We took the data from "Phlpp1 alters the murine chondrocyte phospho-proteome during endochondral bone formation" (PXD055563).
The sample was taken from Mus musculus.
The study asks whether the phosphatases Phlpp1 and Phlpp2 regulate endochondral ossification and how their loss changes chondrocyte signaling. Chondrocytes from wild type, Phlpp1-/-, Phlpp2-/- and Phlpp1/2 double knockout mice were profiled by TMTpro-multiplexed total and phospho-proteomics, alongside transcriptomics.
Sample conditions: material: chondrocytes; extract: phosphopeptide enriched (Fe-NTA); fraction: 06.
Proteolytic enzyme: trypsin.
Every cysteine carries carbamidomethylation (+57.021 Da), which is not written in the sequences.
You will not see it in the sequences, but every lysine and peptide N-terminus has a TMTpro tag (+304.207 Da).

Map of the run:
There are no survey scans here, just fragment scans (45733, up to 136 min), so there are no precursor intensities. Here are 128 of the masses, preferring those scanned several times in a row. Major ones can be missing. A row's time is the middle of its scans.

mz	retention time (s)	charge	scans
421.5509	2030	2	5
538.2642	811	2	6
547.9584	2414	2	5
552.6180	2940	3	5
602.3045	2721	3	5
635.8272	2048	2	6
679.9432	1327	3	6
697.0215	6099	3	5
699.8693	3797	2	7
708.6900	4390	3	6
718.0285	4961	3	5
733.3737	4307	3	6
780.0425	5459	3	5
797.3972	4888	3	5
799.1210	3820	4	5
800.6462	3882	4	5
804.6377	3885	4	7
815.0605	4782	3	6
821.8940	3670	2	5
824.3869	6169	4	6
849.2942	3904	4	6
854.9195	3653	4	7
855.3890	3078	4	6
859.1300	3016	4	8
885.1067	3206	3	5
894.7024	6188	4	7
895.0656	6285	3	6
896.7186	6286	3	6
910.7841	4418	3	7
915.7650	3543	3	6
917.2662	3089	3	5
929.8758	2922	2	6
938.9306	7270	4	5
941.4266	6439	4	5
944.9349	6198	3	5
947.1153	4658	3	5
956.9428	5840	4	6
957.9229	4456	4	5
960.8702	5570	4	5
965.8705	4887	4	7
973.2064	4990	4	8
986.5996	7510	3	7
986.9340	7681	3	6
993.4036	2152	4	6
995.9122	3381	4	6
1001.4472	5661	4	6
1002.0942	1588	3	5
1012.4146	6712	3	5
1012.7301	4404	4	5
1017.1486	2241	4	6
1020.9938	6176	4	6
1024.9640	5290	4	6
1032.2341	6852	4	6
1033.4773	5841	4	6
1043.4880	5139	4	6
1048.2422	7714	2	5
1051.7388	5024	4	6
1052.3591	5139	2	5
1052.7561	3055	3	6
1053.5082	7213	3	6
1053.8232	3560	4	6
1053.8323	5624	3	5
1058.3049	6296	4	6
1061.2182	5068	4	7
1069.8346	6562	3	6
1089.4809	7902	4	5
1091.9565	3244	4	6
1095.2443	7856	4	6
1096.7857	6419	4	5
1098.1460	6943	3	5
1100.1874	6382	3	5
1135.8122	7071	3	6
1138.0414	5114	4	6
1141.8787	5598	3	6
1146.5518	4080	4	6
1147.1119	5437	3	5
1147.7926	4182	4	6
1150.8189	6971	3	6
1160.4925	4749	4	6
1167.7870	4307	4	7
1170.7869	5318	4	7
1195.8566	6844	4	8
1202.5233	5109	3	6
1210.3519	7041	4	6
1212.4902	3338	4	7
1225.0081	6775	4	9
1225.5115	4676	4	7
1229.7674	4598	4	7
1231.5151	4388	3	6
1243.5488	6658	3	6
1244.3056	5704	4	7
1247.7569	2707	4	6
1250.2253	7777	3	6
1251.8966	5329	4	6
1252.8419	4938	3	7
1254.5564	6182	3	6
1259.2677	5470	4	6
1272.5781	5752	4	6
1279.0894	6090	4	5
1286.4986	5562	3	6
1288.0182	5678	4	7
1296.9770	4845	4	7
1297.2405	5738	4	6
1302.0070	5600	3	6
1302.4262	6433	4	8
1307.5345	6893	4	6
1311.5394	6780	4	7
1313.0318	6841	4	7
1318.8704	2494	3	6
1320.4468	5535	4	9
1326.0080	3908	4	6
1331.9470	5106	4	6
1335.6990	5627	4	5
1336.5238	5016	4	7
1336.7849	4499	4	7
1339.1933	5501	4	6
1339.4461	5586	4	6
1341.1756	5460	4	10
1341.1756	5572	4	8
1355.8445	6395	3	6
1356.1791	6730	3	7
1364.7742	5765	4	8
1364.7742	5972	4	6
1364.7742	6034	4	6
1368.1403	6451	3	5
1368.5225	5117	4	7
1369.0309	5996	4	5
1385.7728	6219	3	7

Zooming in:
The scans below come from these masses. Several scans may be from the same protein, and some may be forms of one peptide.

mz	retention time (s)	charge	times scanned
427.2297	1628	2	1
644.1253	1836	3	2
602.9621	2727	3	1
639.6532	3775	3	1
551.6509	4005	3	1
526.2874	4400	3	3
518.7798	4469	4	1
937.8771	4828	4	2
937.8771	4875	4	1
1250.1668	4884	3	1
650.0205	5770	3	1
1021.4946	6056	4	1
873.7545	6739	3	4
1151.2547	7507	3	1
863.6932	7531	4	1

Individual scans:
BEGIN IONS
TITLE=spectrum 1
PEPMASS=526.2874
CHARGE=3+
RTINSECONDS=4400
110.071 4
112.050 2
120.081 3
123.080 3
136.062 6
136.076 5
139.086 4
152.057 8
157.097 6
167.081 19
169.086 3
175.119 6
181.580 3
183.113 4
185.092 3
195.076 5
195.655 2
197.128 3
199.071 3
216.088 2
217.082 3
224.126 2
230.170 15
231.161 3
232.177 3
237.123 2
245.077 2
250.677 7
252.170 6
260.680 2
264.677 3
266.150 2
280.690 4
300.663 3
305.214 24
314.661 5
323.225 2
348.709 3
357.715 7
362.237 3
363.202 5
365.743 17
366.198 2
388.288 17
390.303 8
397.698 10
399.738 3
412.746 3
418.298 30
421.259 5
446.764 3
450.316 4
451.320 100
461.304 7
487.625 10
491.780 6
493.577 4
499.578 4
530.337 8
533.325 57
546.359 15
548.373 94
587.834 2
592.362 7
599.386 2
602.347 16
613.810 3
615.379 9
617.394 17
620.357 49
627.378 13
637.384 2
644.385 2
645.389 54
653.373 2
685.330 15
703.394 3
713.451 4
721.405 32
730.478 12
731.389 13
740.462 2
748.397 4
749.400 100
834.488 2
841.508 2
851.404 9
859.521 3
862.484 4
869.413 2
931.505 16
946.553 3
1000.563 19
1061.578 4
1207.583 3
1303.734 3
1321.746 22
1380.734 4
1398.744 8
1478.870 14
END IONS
Proposed peptide: IDSEIS[Phospho]PK
Confidence: 99%
Also possible: -
Source protein: ESF1 homolog (Esf1, Q3V1V3)
Fragment ions:
199.071,int SE-H2O
217.082,int SE
305.214,cleaved tag
365.743,y4-H3PO4^2
390.303,a1
418.298,b1
451.320,y1
533.325,b2
548.373,y2
592.362,a3
602.347,b3-H2O
617.394,y3-H3PO4
620.357,b3
721.405,a4
730.478,y4-H3PO4
731.389,b4-H2O
749.400,b4
834.488,a5
859.521,y5-H3PO4
862.484,b5
931.505,b6-H3PO4
946.553,y6-H3PO4
1061.578,y7-H3PO4

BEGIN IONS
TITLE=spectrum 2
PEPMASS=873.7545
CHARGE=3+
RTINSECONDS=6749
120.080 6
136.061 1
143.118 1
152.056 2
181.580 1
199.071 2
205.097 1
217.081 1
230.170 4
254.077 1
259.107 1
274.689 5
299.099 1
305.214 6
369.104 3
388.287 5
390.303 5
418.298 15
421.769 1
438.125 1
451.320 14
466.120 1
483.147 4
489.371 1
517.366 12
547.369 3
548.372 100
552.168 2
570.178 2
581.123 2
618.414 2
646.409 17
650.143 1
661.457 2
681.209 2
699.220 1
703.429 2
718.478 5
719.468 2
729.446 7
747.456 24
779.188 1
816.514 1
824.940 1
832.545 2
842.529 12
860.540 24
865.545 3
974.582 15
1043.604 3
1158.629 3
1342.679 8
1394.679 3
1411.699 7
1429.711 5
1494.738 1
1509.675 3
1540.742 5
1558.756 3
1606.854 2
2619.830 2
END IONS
Proposed peptide: IVETINS[Phospho]DS[Phospho]DSEFGIPK
Confidence: 40%
Also possible: IVETINS[Phospho]DSDS[Phospho]EFGIPK, 40%; IVETINSDS[Phospho]DS[Phospho]EFGIPK, 20%
Source protein: DNA topoisomerase 2-beta (Top2b, Q64511)
Fragment ions for the first candidate:
120.080,imm. F
199.071,int SE-H2O
205.097,int FG
217.081,int SE
274.689,y2^2
305.214,cleaved tag
390.303,a1
418.298,b1
451.320,y1
489.371,a2
517.366,b2
548.372,y2
618.414,a3
646.409,b3
661.457,y3
718.478,y4
729.446,b4-H2O
747.456,b4
832.545,a5
842.529,b5-H2O
860.540,b5
865.545,y5
974.582,b6
1043.604,b7-H3PO4
1158.629,b8-H3PO4

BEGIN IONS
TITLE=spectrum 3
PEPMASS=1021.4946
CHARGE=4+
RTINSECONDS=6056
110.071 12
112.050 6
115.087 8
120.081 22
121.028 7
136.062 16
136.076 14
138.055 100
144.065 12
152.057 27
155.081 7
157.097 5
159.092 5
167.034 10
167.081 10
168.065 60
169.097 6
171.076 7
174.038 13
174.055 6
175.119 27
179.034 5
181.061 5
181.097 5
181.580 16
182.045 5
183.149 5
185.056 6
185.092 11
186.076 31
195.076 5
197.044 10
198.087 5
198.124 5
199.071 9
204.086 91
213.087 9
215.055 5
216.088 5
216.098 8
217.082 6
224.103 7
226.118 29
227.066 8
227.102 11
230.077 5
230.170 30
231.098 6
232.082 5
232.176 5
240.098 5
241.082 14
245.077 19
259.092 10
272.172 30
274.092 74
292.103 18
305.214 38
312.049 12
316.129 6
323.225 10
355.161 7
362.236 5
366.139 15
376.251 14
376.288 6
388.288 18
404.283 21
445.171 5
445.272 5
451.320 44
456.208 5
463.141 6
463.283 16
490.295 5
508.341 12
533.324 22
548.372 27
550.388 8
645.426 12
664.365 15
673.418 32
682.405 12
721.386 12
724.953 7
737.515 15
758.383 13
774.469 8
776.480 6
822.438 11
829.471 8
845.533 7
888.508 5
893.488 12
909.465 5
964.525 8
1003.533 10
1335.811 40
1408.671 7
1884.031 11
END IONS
Proposed peptide: ASPITNDGEDEFVPSDGLDKDEY[Phospho]AFSSGK
Confidence: 80%
Also possible: ASPITNDGEDEFVPS[Phospho]DGLDKDEYAFSSGK, 10%
Source protein: DNA topoisomerase 2-beta (Top2b, Q64511)
Fragment ions for the first candidate:
120.081,imm. F
136.076,imm. Y
305.214,cleaved tag
376.251,b1
445.272,b2-H2O
451.320,y1
463.283,b2
508.341,y2
645.426,a4
673.418,b4
682.405,y4
774.469,b5
829.471,y5
888.508,b6
1003.533,b7

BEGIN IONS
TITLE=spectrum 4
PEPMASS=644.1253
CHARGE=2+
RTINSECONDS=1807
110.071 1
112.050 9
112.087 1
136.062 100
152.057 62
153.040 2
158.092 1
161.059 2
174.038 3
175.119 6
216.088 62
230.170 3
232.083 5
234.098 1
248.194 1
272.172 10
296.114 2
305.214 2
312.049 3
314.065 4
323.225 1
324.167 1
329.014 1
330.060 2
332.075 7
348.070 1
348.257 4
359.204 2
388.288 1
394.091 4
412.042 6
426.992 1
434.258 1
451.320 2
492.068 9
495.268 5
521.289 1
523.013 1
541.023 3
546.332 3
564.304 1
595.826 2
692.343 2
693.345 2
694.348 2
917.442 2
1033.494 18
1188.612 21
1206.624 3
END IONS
Proposed peptide: none found

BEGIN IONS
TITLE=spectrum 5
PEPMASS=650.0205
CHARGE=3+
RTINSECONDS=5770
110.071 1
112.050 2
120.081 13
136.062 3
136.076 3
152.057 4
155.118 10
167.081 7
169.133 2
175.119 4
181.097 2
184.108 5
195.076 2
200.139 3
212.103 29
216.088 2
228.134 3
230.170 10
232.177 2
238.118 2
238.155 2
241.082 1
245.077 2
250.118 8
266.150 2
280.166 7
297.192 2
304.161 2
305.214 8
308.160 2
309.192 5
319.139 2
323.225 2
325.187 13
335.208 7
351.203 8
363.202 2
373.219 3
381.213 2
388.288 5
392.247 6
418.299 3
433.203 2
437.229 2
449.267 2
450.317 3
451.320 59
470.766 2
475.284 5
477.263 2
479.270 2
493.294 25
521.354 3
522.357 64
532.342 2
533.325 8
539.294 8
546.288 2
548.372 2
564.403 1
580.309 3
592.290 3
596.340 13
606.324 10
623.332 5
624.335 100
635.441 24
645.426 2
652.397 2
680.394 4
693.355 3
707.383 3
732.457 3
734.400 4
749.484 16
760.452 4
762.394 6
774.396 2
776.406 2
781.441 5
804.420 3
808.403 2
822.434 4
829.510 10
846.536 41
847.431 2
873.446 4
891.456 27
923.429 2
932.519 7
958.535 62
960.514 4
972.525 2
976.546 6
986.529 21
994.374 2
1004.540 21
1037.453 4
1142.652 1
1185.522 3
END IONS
Proposed peptide: STMPTS[Phospho]LPNLAK
Confidence: 95%
Also possible: -
Source protein: Neurogenic locus notch homolog protein 2 (Notch2, O35516)
Fragment ions:
184.108,int PN-CO
200.139,int NL-CO
212.103,int PN
228.134,int NL
305.214,cleaved tag
325.187,int LPN
392.247,b1
451.320,y1
475.284,b2-H2O
493.294,b2
522.357,y2
596.340,a3
606.324,b3-H2O
624.335,b3
635.441,y3
732.457,y4-NH3
749.484,y4
804.420,b5-H2O
822.434,b5
829.510,y5-NH3
846.536,y5
891.456,b6-H3PO4
1004.540,b7-H3PO4

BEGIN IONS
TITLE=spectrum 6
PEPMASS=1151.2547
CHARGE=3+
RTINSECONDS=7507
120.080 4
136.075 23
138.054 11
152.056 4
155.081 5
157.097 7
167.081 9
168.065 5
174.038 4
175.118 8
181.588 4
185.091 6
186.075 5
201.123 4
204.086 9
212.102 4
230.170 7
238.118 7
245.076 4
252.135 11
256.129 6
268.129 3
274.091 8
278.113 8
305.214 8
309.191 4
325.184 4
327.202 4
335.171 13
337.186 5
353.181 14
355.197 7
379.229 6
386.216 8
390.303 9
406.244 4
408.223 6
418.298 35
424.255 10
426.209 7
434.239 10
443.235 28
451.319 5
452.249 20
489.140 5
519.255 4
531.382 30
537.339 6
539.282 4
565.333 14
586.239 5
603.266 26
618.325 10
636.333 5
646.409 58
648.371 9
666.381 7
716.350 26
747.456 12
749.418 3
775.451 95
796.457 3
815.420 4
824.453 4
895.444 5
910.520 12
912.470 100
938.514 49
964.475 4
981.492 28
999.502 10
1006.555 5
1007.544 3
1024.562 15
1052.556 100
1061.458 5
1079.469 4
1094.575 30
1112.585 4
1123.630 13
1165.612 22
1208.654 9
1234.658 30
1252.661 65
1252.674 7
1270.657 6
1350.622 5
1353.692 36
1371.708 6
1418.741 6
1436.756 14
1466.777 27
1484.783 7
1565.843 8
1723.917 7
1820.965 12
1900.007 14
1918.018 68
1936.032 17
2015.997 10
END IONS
Proposed peptide: LLDEYNVTPSPPGTVLTSALS[Phospho]PVLCGPNR
Confidence: 99%
Also possible: -
Source protein: Neurogenic locus notch homolog protein 2 (Notch2, O35516)
Fragment ions:
136.075,imm. Y
155.081,int PG
157.097,int PS-CO
167.081,int PS-H2O
175.118,y1
185.091,int PS
201.123,int VT
212.102,int PN
238.118,int PGT-H2O
245.076,int DE
252.135,int PPG
256.129,int PGT
278.113,int YN
305.214,cleaved tag
353.181,int PPGT
355.197,int PGTV
386.216,y3
390.303,a1
418.298,b1
426.209,y4-NH3
443.235,y4
452.249,int PPGTV
531.382,b2
565.333,int PPGTVL
586.239,y5-NH3
603.266,y5
646.409,b3
716.350,y6
747.456,a4
775.451,b4
815.420,y7
895.444,y8-NH3
910.520,a5
912.470,y8
938.514,b5
981.492,y9-H3PO4
999.502,y19-H2O^2
1024.562,a6
1052.556,b6
1061.458,y9-H2O
1079.469,y9
1094.575,y10-H3PO4
1165.612,y11-H3PO4
1234.658,b8-H2O
1252.674,b8
1350.622,y12
1353.692,y13-H3PO4
1418.741,b10-H2O
1436.756,b10
1466.777,y14-H3PO4
1565.843,y15-H3PO4
1723.917,y17-H3PO4
1820.965,y18-H3PO4
1918.018,y19-H3PO4
2015.997,y19

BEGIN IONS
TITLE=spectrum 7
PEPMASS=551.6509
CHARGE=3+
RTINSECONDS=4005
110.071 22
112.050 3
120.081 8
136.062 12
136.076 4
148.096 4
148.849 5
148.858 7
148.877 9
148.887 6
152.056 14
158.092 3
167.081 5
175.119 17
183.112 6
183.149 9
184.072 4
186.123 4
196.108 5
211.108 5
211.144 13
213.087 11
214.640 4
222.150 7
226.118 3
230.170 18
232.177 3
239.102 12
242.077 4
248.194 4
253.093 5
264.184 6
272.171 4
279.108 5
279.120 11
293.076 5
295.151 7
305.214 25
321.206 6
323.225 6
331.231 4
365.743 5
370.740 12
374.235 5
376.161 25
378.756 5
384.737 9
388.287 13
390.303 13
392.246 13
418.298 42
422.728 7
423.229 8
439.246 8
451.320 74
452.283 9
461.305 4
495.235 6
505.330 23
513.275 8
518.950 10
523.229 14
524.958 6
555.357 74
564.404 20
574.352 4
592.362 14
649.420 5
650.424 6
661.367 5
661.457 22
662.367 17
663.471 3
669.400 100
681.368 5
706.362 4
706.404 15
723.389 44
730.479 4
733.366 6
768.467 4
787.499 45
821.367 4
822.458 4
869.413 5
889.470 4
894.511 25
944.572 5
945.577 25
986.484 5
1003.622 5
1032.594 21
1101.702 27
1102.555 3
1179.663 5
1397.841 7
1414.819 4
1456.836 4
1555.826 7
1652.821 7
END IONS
Proposed peptide: IHNVGS[Phospho]PLK
Confidence: 99%
Also possible: -
Source protein: DNA mismatch repair protein Msh6 (Msh6, P54276)
Fragment ions:
110.071,imm. H
305.214,cleaved tag
331.231,y3^2
365.743,y4-H3PO4^2
384.737,b4^2
390.303,a1
418.298,b1
451.320,y1
555.357,b2
564.404,y2
661.457,y3
669.400,b3
730.479,y4-H3PO4
768.467,b4
787.499,y5-H3PO4
894.511,b6-H3PO4

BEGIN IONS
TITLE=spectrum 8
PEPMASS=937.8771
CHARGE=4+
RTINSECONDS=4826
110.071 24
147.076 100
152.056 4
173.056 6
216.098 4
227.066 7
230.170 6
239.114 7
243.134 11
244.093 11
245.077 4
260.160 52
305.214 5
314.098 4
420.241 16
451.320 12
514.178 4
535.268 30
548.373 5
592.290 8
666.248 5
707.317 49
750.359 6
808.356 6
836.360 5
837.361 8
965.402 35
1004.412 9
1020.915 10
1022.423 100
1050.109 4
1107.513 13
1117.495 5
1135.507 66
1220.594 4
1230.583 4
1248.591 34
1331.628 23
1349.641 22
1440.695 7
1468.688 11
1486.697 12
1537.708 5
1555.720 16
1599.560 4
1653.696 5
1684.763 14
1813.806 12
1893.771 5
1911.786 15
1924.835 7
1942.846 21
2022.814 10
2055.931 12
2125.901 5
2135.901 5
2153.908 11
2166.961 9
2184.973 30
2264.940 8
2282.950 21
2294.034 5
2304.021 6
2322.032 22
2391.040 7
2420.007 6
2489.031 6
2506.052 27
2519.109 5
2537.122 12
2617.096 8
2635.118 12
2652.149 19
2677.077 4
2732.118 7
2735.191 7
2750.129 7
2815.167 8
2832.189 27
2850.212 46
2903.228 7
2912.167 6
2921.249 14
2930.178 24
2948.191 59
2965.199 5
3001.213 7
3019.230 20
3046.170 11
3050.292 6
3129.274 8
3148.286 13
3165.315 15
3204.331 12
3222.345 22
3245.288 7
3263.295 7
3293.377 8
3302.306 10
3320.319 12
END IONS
Proposed peptide: DDGDEEGLLTHS[Phospho]EEELEHSQDT[Phospho]DAEDGALQ
Confidence: 50%
Also possible: DDGDEEGLLTHS[Phospho]EEELEHS[Phospho]QDTDAEDGALQ, 45%
Source protein: RNA-binding protein Raly (Raly, Q64012)
Fragment ions for the first candidate:
110.071,imm. H
147.076,y1
173.056,int DG
216.098,int SQ
227.066,int DE-H2O
239.114,int TH
243.134,y2-NH3
244.093,int QD
245.077,int DE
260.160,y2
305.214,cleaved tag
420.241,b1
535.268,b2
592.290,b3
707.317,b4
836.360,b5
965.402,b6
1004.412,b7-H2O
1020.915,b15^2
1022.423,b7
1107.513,a8
1117.495,b8-H2O
1135.507,b8
1220.594,a9
1230.583,b9-H2O
1248.591,b9
1331.628,b10-H2O
1349.641,b10
1468.688,b11-H2O
1486.697,b11
1555.720,b12-H3PO4
1653.696,b12
1684.763,b13-H3PO4
1813.806,b14-H3PO4
1893.771,b14-H2O
1911.786,b14
1942.846,b15-H3PO4
2022.814,b15-H2O
2055.931,b16-H3PO4
2125.901,a16
2135.901,b16-H2O
2153.908,b16
2184.973,b17-H3PO4
2264.940,b17-H2O
2282.950,b17
2322.032,b18-H3PO4
2420.007,b18
2489.031,b19-H2O
2537.122,b20-H3PO4
2617.096,b20-H2O
2635.118,b20
2652.149,b21-H3PO4
2732.118,b21-H2O
2750.129,b21
2815.167,y25-H3PO4
2948.191,b23-H3PO4
3019.230,b24-H3PO4
3046.170,b23
3148.286,b25-H3PO4
3263.295,b26-H3PO4
3320.319,b27-H3PO4

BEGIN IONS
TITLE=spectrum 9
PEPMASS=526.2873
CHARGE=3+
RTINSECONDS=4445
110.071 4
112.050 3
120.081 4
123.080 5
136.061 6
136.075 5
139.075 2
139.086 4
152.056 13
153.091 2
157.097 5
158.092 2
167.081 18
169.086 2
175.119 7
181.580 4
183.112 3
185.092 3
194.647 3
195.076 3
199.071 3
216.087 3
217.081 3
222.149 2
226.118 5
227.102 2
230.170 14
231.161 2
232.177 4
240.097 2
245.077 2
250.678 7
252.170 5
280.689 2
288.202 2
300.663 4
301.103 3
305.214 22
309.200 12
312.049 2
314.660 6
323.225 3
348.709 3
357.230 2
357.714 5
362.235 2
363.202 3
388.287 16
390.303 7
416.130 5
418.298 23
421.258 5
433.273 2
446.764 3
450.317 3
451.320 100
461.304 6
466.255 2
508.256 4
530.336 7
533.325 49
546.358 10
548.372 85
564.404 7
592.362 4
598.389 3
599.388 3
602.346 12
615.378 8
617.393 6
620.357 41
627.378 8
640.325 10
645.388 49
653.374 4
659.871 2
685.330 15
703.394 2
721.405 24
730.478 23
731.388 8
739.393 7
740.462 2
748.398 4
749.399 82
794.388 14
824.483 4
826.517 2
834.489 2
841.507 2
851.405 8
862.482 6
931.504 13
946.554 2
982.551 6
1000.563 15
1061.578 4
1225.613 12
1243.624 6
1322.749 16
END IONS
The same precursor as scan 1. The peaks in common include that scan's b1, b2, b3, b4, b5, y1 and y2.
Proposed peptide: IDSEIS[Phospho]PK
Confidence: 99%
Also possible: -
Source protein: ESF1 homolog (Esf1, Q3V1V3)
Fragment ions:
199.071,int SE-H2O
217.081,int SE
305.214,cleaved tag
309.200,y3-H3PO4^2
390.303,a1
418.298,b1
451.320,y1
533.325,b2
548.372,y2
592.362,a3
602.346,b3-H2O
617.393,y3-H3PO4
620.357,b3
721.405,a4
730.478,y4-H3PO4
731.388,b4-H2O
749.399,b4
834.489,a5
862.482,b5
931.504,b6-H3PO4
946.554,y6-H3PO4
1061.578,y7-H3PO4

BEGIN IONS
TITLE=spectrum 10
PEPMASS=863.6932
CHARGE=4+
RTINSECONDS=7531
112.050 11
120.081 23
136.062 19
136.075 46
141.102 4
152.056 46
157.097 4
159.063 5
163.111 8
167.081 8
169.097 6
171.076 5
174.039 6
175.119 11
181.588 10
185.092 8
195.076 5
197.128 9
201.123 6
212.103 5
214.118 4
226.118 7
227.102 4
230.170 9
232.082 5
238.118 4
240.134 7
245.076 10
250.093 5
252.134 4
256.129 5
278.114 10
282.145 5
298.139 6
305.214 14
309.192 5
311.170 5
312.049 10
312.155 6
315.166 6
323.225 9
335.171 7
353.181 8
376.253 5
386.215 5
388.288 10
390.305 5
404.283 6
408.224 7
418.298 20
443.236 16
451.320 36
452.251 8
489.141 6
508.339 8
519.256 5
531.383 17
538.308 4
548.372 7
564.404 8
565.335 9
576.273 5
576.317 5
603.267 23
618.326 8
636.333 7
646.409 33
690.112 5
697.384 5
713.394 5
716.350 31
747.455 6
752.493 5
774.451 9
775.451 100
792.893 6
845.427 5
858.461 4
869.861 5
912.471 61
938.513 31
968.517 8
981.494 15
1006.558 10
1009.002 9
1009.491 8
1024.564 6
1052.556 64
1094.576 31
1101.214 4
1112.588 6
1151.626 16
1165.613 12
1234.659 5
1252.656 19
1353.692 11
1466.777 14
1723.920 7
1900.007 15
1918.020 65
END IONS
The same neutral mass as scan 6, at another charge and at about the same time. The peaks in common include that scan's b5, b6, y1, y3, y4, y5, y6 and y8.
Proposed peptide: LLDEYNVTPSPPGTVLTSALS[Phospho]PVLCGPNR
Confidence: 98%
Also possible: -
Source protein: Neurogenic locus notch homolog protein 2 (Notch2, O35516)
Fragment ions:
136.075,imm. Y
157.097,int PS-CO
167.081,int PS-H2O
175.119,y1
185.092,int PS
197.128,int PV
201.123,int VT
212.103,int PN
214.118,int NV
238.118,int PGT-H2O
245.076,int DE
252.134,int PPG
256.129,int PGT
278.114,int YN
282.145,int PSP
305.214,cleaved tag
315.166,int NVT
353.181,int PPGT
386.215,y3
390.305,a1
418.298,b1
443.236,y4
452.251,int PPGTV
531.383,b2
565.335,int PPGTVL
603.267,y5
646.409,b3
716.350,y6
747.455,a4
775.451,b4
912.471,y8
938.513,b5
981.494,y9-H3PO4
1024.564,a6
1052.556,b6
1094.576,y10-H3PO4
1151.626,b7
1165.613,y11-H3PO4
1234.659,b8-H2O
1353.692,y13-H3PO4
1466.777,y14-H3PO4
1723.920,y17-H3PO4
1918.020,y19-H3PO4

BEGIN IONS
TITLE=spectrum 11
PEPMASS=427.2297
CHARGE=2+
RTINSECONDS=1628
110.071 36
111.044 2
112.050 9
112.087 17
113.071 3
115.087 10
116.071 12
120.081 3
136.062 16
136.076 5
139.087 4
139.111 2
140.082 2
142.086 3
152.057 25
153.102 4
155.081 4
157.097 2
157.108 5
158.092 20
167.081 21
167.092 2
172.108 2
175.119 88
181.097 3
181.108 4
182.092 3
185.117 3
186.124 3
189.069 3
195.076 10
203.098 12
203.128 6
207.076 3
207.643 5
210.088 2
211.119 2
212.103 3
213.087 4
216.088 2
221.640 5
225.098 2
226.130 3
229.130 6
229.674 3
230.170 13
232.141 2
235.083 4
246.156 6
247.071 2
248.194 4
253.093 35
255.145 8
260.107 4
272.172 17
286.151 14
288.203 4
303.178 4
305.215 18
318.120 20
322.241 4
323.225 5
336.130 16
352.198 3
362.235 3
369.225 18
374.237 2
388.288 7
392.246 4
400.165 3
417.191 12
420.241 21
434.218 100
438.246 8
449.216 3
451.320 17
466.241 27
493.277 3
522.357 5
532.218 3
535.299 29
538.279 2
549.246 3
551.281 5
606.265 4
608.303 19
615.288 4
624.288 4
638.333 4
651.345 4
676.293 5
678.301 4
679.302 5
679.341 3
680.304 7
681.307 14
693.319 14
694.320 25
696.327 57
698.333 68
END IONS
Proposed peptide: unknown

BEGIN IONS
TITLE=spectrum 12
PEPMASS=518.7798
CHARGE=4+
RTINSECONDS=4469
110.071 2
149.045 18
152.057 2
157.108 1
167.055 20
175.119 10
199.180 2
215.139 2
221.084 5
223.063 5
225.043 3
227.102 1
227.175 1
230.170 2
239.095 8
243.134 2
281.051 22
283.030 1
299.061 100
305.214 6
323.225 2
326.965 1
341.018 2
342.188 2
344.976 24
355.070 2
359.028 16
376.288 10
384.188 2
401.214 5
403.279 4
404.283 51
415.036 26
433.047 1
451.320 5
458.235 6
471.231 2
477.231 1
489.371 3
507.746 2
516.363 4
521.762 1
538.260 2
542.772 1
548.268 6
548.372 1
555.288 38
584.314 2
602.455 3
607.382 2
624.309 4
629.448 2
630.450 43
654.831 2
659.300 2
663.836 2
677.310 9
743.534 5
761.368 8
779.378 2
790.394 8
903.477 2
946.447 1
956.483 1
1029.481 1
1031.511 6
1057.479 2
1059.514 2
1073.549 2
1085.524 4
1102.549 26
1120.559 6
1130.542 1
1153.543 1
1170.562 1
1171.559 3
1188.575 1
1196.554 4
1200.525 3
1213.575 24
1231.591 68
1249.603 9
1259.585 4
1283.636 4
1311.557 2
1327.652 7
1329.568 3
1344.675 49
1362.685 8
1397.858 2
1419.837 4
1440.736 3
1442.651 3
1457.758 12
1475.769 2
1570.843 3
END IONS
Proposed peptide: VLLLEANRHS[Phospho]PGPER
Confidence: 99%
Also possible: -
Source protein: CAP-Gly domain-containing linker protein 2 (Clip2, Q9Z0H8)
Fragment ions:
110.071,imm. H
157.108,y1-H2O
175.119,y1
199.180,int LL-CO
215.139,int LE-CO
227.102,int PE
227.175,int LL
243.134,int LE
305.214,cleaved tag
342.188,int ANR
376.288,a1
384.188,y3-NH3
401.214,y3
404.283,b1
458.235,y4
471.231,int EANR
489.371,a2
538.260,y5-NH3
555.288,y5
602.455,a3
607.382,b8^2
624.309,y6-H3PO4
630.450,b3
743.534,b4
761.368,y7-H3PO4
1031.511,y9-H3PO4
1102.549,y10-H3PO4
1200.525,y10
1231.591,y11-H3PO4
1311.557,y11-H2O
1329.568,y11
1344.675,y12-H3PO4
1419.837,b10-H3PO4
1442.651,y12
1457.758,y13-H3PO4
1570.843,y14-H3PO4

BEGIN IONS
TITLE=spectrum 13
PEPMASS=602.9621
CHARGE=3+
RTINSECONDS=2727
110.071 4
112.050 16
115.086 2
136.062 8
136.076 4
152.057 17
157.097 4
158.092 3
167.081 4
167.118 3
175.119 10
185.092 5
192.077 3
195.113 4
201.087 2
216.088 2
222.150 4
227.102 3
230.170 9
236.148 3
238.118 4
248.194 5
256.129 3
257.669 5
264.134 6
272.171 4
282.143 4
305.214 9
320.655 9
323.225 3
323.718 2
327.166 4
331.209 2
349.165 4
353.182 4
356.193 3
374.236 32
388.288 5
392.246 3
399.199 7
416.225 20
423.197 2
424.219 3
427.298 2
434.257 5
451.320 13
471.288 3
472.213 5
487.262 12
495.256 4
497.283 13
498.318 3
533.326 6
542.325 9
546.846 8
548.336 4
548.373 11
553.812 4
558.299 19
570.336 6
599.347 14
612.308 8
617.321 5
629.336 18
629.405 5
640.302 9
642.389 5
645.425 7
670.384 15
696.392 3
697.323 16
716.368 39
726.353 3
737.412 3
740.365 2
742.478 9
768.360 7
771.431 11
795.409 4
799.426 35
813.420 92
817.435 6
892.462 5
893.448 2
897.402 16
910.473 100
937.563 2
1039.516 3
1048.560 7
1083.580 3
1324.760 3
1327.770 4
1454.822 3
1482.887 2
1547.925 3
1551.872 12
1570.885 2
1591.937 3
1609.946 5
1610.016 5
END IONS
Proposed peptide: S[Phospho]PAGAEPPSAAAPSGR
Confidence: 99%
Also possible: -
Source protein: Mitogen-activated protein kinase kinase kinase 1 (Map3k1, P53349)
Fragment ions:
157.097,int PS-CO
158.092,y1-NH3
167.081,int PS-H2O
167.118,int PP-CO
175.119,y1
185.092,int PS
195.113,int PP
201.087,int AE
227.102,int EP
238.118,int PSA-H2O
256.129,int PSA
264.134,int PPS-H2O
282.143,int PPS
305.214,cleaved tag
327.166,int PSAA
353.182,int PPSA
399.199,y4-NH3
416.225,y4
424.219,int PPSAA
471.288,b2-H3PO4
472.213,b1
487.262,y5
495.256,int PPSAAA
542.325,b3-H3PO4
558.299,y6
599.347,b4-H3PO4
612.308,a3
629.336,y7
640.302,b3
670.384,b5-H3PO4
697.323,b4
716.368,y8
740.365,a5
768.360,b5
795.409,y9-H2O
799.426,b6-H3PO4
813.420,y9
892.462,y10-H2O
893.448,y10-NH3
897.402,b6
910.473,y10
1039.516,y11

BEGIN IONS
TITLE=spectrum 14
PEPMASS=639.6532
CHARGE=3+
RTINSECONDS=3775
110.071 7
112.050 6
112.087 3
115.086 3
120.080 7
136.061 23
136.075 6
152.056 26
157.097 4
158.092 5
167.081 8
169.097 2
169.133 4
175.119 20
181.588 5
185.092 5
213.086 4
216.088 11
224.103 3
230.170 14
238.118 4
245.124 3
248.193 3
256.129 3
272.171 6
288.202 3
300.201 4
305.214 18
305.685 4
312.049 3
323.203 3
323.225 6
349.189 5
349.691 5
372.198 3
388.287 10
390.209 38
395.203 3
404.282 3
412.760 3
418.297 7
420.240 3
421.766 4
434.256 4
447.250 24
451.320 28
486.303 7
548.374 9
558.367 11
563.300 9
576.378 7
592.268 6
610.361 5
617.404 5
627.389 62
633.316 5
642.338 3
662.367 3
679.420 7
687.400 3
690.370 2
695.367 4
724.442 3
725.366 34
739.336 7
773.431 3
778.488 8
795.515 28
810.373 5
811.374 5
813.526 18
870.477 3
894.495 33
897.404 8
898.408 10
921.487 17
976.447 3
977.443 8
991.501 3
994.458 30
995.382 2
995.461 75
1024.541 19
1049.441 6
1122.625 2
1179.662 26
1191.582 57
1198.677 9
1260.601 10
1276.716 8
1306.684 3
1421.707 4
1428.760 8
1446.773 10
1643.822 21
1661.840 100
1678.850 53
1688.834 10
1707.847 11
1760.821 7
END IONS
Proposed peptide: not identified

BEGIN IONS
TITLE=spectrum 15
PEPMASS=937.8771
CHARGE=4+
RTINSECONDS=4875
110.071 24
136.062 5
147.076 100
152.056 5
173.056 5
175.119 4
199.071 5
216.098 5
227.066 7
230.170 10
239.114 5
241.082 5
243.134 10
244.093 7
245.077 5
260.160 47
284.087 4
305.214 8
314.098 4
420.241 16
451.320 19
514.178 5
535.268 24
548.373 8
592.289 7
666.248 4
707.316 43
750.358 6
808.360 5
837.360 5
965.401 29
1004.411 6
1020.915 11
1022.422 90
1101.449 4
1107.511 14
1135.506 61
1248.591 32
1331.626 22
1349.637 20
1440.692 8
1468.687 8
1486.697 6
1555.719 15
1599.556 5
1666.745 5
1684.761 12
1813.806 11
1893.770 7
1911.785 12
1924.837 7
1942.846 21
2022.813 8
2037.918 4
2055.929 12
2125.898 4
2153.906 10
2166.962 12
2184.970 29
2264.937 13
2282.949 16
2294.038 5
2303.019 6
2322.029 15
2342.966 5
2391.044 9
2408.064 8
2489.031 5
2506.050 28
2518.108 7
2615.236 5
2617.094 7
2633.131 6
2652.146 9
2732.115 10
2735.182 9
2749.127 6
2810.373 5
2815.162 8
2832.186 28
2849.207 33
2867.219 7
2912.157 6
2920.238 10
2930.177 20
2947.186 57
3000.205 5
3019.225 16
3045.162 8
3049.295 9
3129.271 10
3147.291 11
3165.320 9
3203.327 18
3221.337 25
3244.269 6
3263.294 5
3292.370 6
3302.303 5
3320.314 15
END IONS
Proposed peptide: DDGDEEGLLTHS[Phospho]EEELEHS[Phospho]QDTDAEDGALQ
Confidence: 70%
Also possible: DDGDEEGLLTHS[Phospho]EEELEHSQDT[Phospho]DAEDGALQ, 25%
Source protein: RNA-binding protein Raly (Raly, Q64012)
Fragment ions for the first candidate:
110.071,imm. H
147.076,y1
173.056,int DG
216.098,int QD-CO
227.066,int DE-H2O
239.114,int TH
243.134,y2-NH3
244.093,int QD
245.077,int DE
260.160,y2
305.214,cleaved tag
420.241,b1
535.268,b2
592.289,b3
707.316,b4
965.401,b6
1004.411,b7-H2O
1020.915,b15^2
1022.422,b7
1107.511,a8
1135.506,b8
1248.591,b9
1331.626,b10-H2O
1349.637,b10
1468.687,b11-H2O
1486.697,b11
1555.719,b12-H3PO4
1684.761,b13-H3PO4
1813.806,b14-H3PO4
1893.770,b14-H2O
1911.785,b14
1942.846,b15-H3PO4
2022.813,b15-H2O
2055.929,b16-H3PO4
2125.898,a16
2153.906,b16
2184.970,b17-H3PO4
2264.937,b17-H2O
2282.949,b17
2322.029,b18-H3PO4
2489.031,b19-H3PO4
2617.094,b20-H3PO4
2732.115,b21-H3PO4
2815.162,y25-H3PO4
3019.225,b24-H3PO4
3263.294,b26-H3PO4
3320.314,b27-H3PO4

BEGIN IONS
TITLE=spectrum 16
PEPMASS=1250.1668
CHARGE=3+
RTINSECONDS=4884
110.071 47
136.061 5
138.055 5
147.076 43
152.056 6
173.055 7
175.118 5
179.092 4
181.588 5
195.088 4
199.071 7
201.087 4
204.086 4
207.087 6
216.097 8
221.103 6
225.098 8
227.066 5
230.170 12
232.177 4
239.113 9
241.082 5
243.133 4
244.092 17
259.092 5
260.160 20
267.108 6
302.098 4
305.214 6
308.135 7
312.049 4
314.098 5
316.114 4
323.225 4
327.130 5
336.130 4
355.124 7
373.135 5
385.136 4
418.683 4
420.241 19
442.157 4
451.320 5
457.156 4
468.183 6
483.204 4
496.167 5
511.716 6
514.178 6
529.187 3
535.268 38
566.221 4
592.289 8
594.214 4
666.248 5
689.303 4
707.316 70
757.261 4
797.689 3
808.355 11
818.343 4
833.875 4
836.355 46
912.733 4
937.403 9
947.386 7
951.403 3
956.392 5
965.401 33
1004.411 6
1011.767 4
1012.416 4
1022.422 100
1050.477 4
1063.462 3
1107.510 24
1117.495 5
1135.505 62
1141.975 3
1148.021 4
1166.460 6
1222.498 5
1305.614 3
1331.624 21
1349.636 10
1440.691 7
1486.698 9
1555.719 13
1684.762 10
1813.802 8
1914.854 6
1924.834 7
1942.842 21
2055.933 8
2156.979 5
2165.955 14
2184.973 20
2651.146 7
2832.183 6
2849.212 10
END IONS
Proposed peptide: DDGDEEGLLTHS[Phospho]EEELEHS[Phospho]QDTDAEDGALQ
Confidence: 65%
Also possible: DDGDEEGLLTHS[Phospho]EEELEHSQDT[Phospho]DAEDGALQ, 30%
Source protein: RNA-binding protein Raly (Raly, Q64012)
Fragment ions for the first candidate:
110.071,imm. H
147.076,y1
173.055,int DG
201.087,int AE
216.097,int QD-CO
221.103,int TH-H2O
239.113,int TH
241.082,int EE-H2O
243.133,y2-NH3
244.092,int QD
259.092,int EE
260.160,y2
267.108,int EH
302.098,int GDE
305.214,cleaved tag
316.114,int EEG
373.135,int AEDG
420.241,b1
535.268,b2
592.289,b3
689.303,b4-H2O
707.316,b4
836.355,b5
937.403,a6
947.386,b6-H2O
956.392,b14^2
965.401,b6
1004.411,b7-H2O
1022.422,b7
1107.510,a8
1117.495,b8-H2O
1135.505,b8
1141.975,b17^2
1331.624,b10-H2O
1349.636,b10
1486.698,b11
1555.719,b12-H3PO4
1684.762,b13-H3PO4
1813.802,b14-H3PO4
1942.842,b15-H3PO4
2055.933,b16-H3PO4
2184.973,b17-H3PO4

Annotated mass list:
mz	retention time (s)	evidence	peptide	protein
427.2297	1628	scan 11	no label	-
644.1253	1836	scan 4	no label	-
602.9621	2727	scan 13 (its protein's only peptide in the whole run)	S[Phospho]PAGAEPPSAAAPSGR	Map3k1 (rests on one peptide)
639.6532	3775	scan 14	no label	-
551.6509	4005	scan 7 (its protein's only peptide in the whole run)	IHNVGS[Phospho]PLK	Msh6 (rests on one peptide)
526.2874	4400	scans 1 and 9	IDSEIS[Phospho]PK	Esf1
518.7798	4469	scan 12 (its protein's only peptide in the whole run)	VLLLEANRHS[Phospho]PGPER	Clip2 (rests on one peptide)
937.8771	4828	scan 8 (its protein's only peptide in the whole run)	DDGDEEGLLTHS[Phospho]EEELEHSQDT[Phospho]DAEDGALQ (site uncertain)	Raly (rests on one peptide)
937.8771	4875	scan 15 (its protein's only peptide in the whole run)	DDGDEEGLLTHS[Phospho]EEELEHS[Phospho]QDTDAEDGALQ (site uncertain)	Raly (rests on one peptide)
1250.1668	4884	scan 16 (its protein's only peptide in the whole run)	DDGDEEGLLTHS[Phospho]EEELEHS[Phospho]QDTDAEDGALQ (site uncertain)	Raly (rests on one peptide)
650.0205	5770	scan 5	STMPTS[Phospho]LPNLAK	Notch2
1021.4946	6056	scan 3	ASPITNDGEDEFVPSDGLDKDEY[Phospho]AFSSGK (site uncertain)	Top2b
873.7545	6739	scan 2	IVETINS[Phospho]DS[Phospho]DSEFGIPK (site uncertain)	Top2b
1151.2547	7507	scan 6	LLDEYNVTPSPPGTVLTSALS[Phospho]PVLCGPNR	Notch2
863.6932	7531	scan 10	LLDEYNVTPSPPGTVLTSALS[Phospho]PVLCGPNR	Notch2

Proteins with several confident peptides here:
- Scans 2 and 3: 2 peptides of DNA topoisomerase 2-beta (Top2b, Q64511). These scans cover residues 1386-1414 and 1503-1519 of its 1612 residues.
- Scans 5, 6 and 10: 2 peptides of Neurogenic locus notch homolog protein 2 (Notch2, O35516). These scans cover residues 2062-2090 and 2111-2122 of its 2473 residues.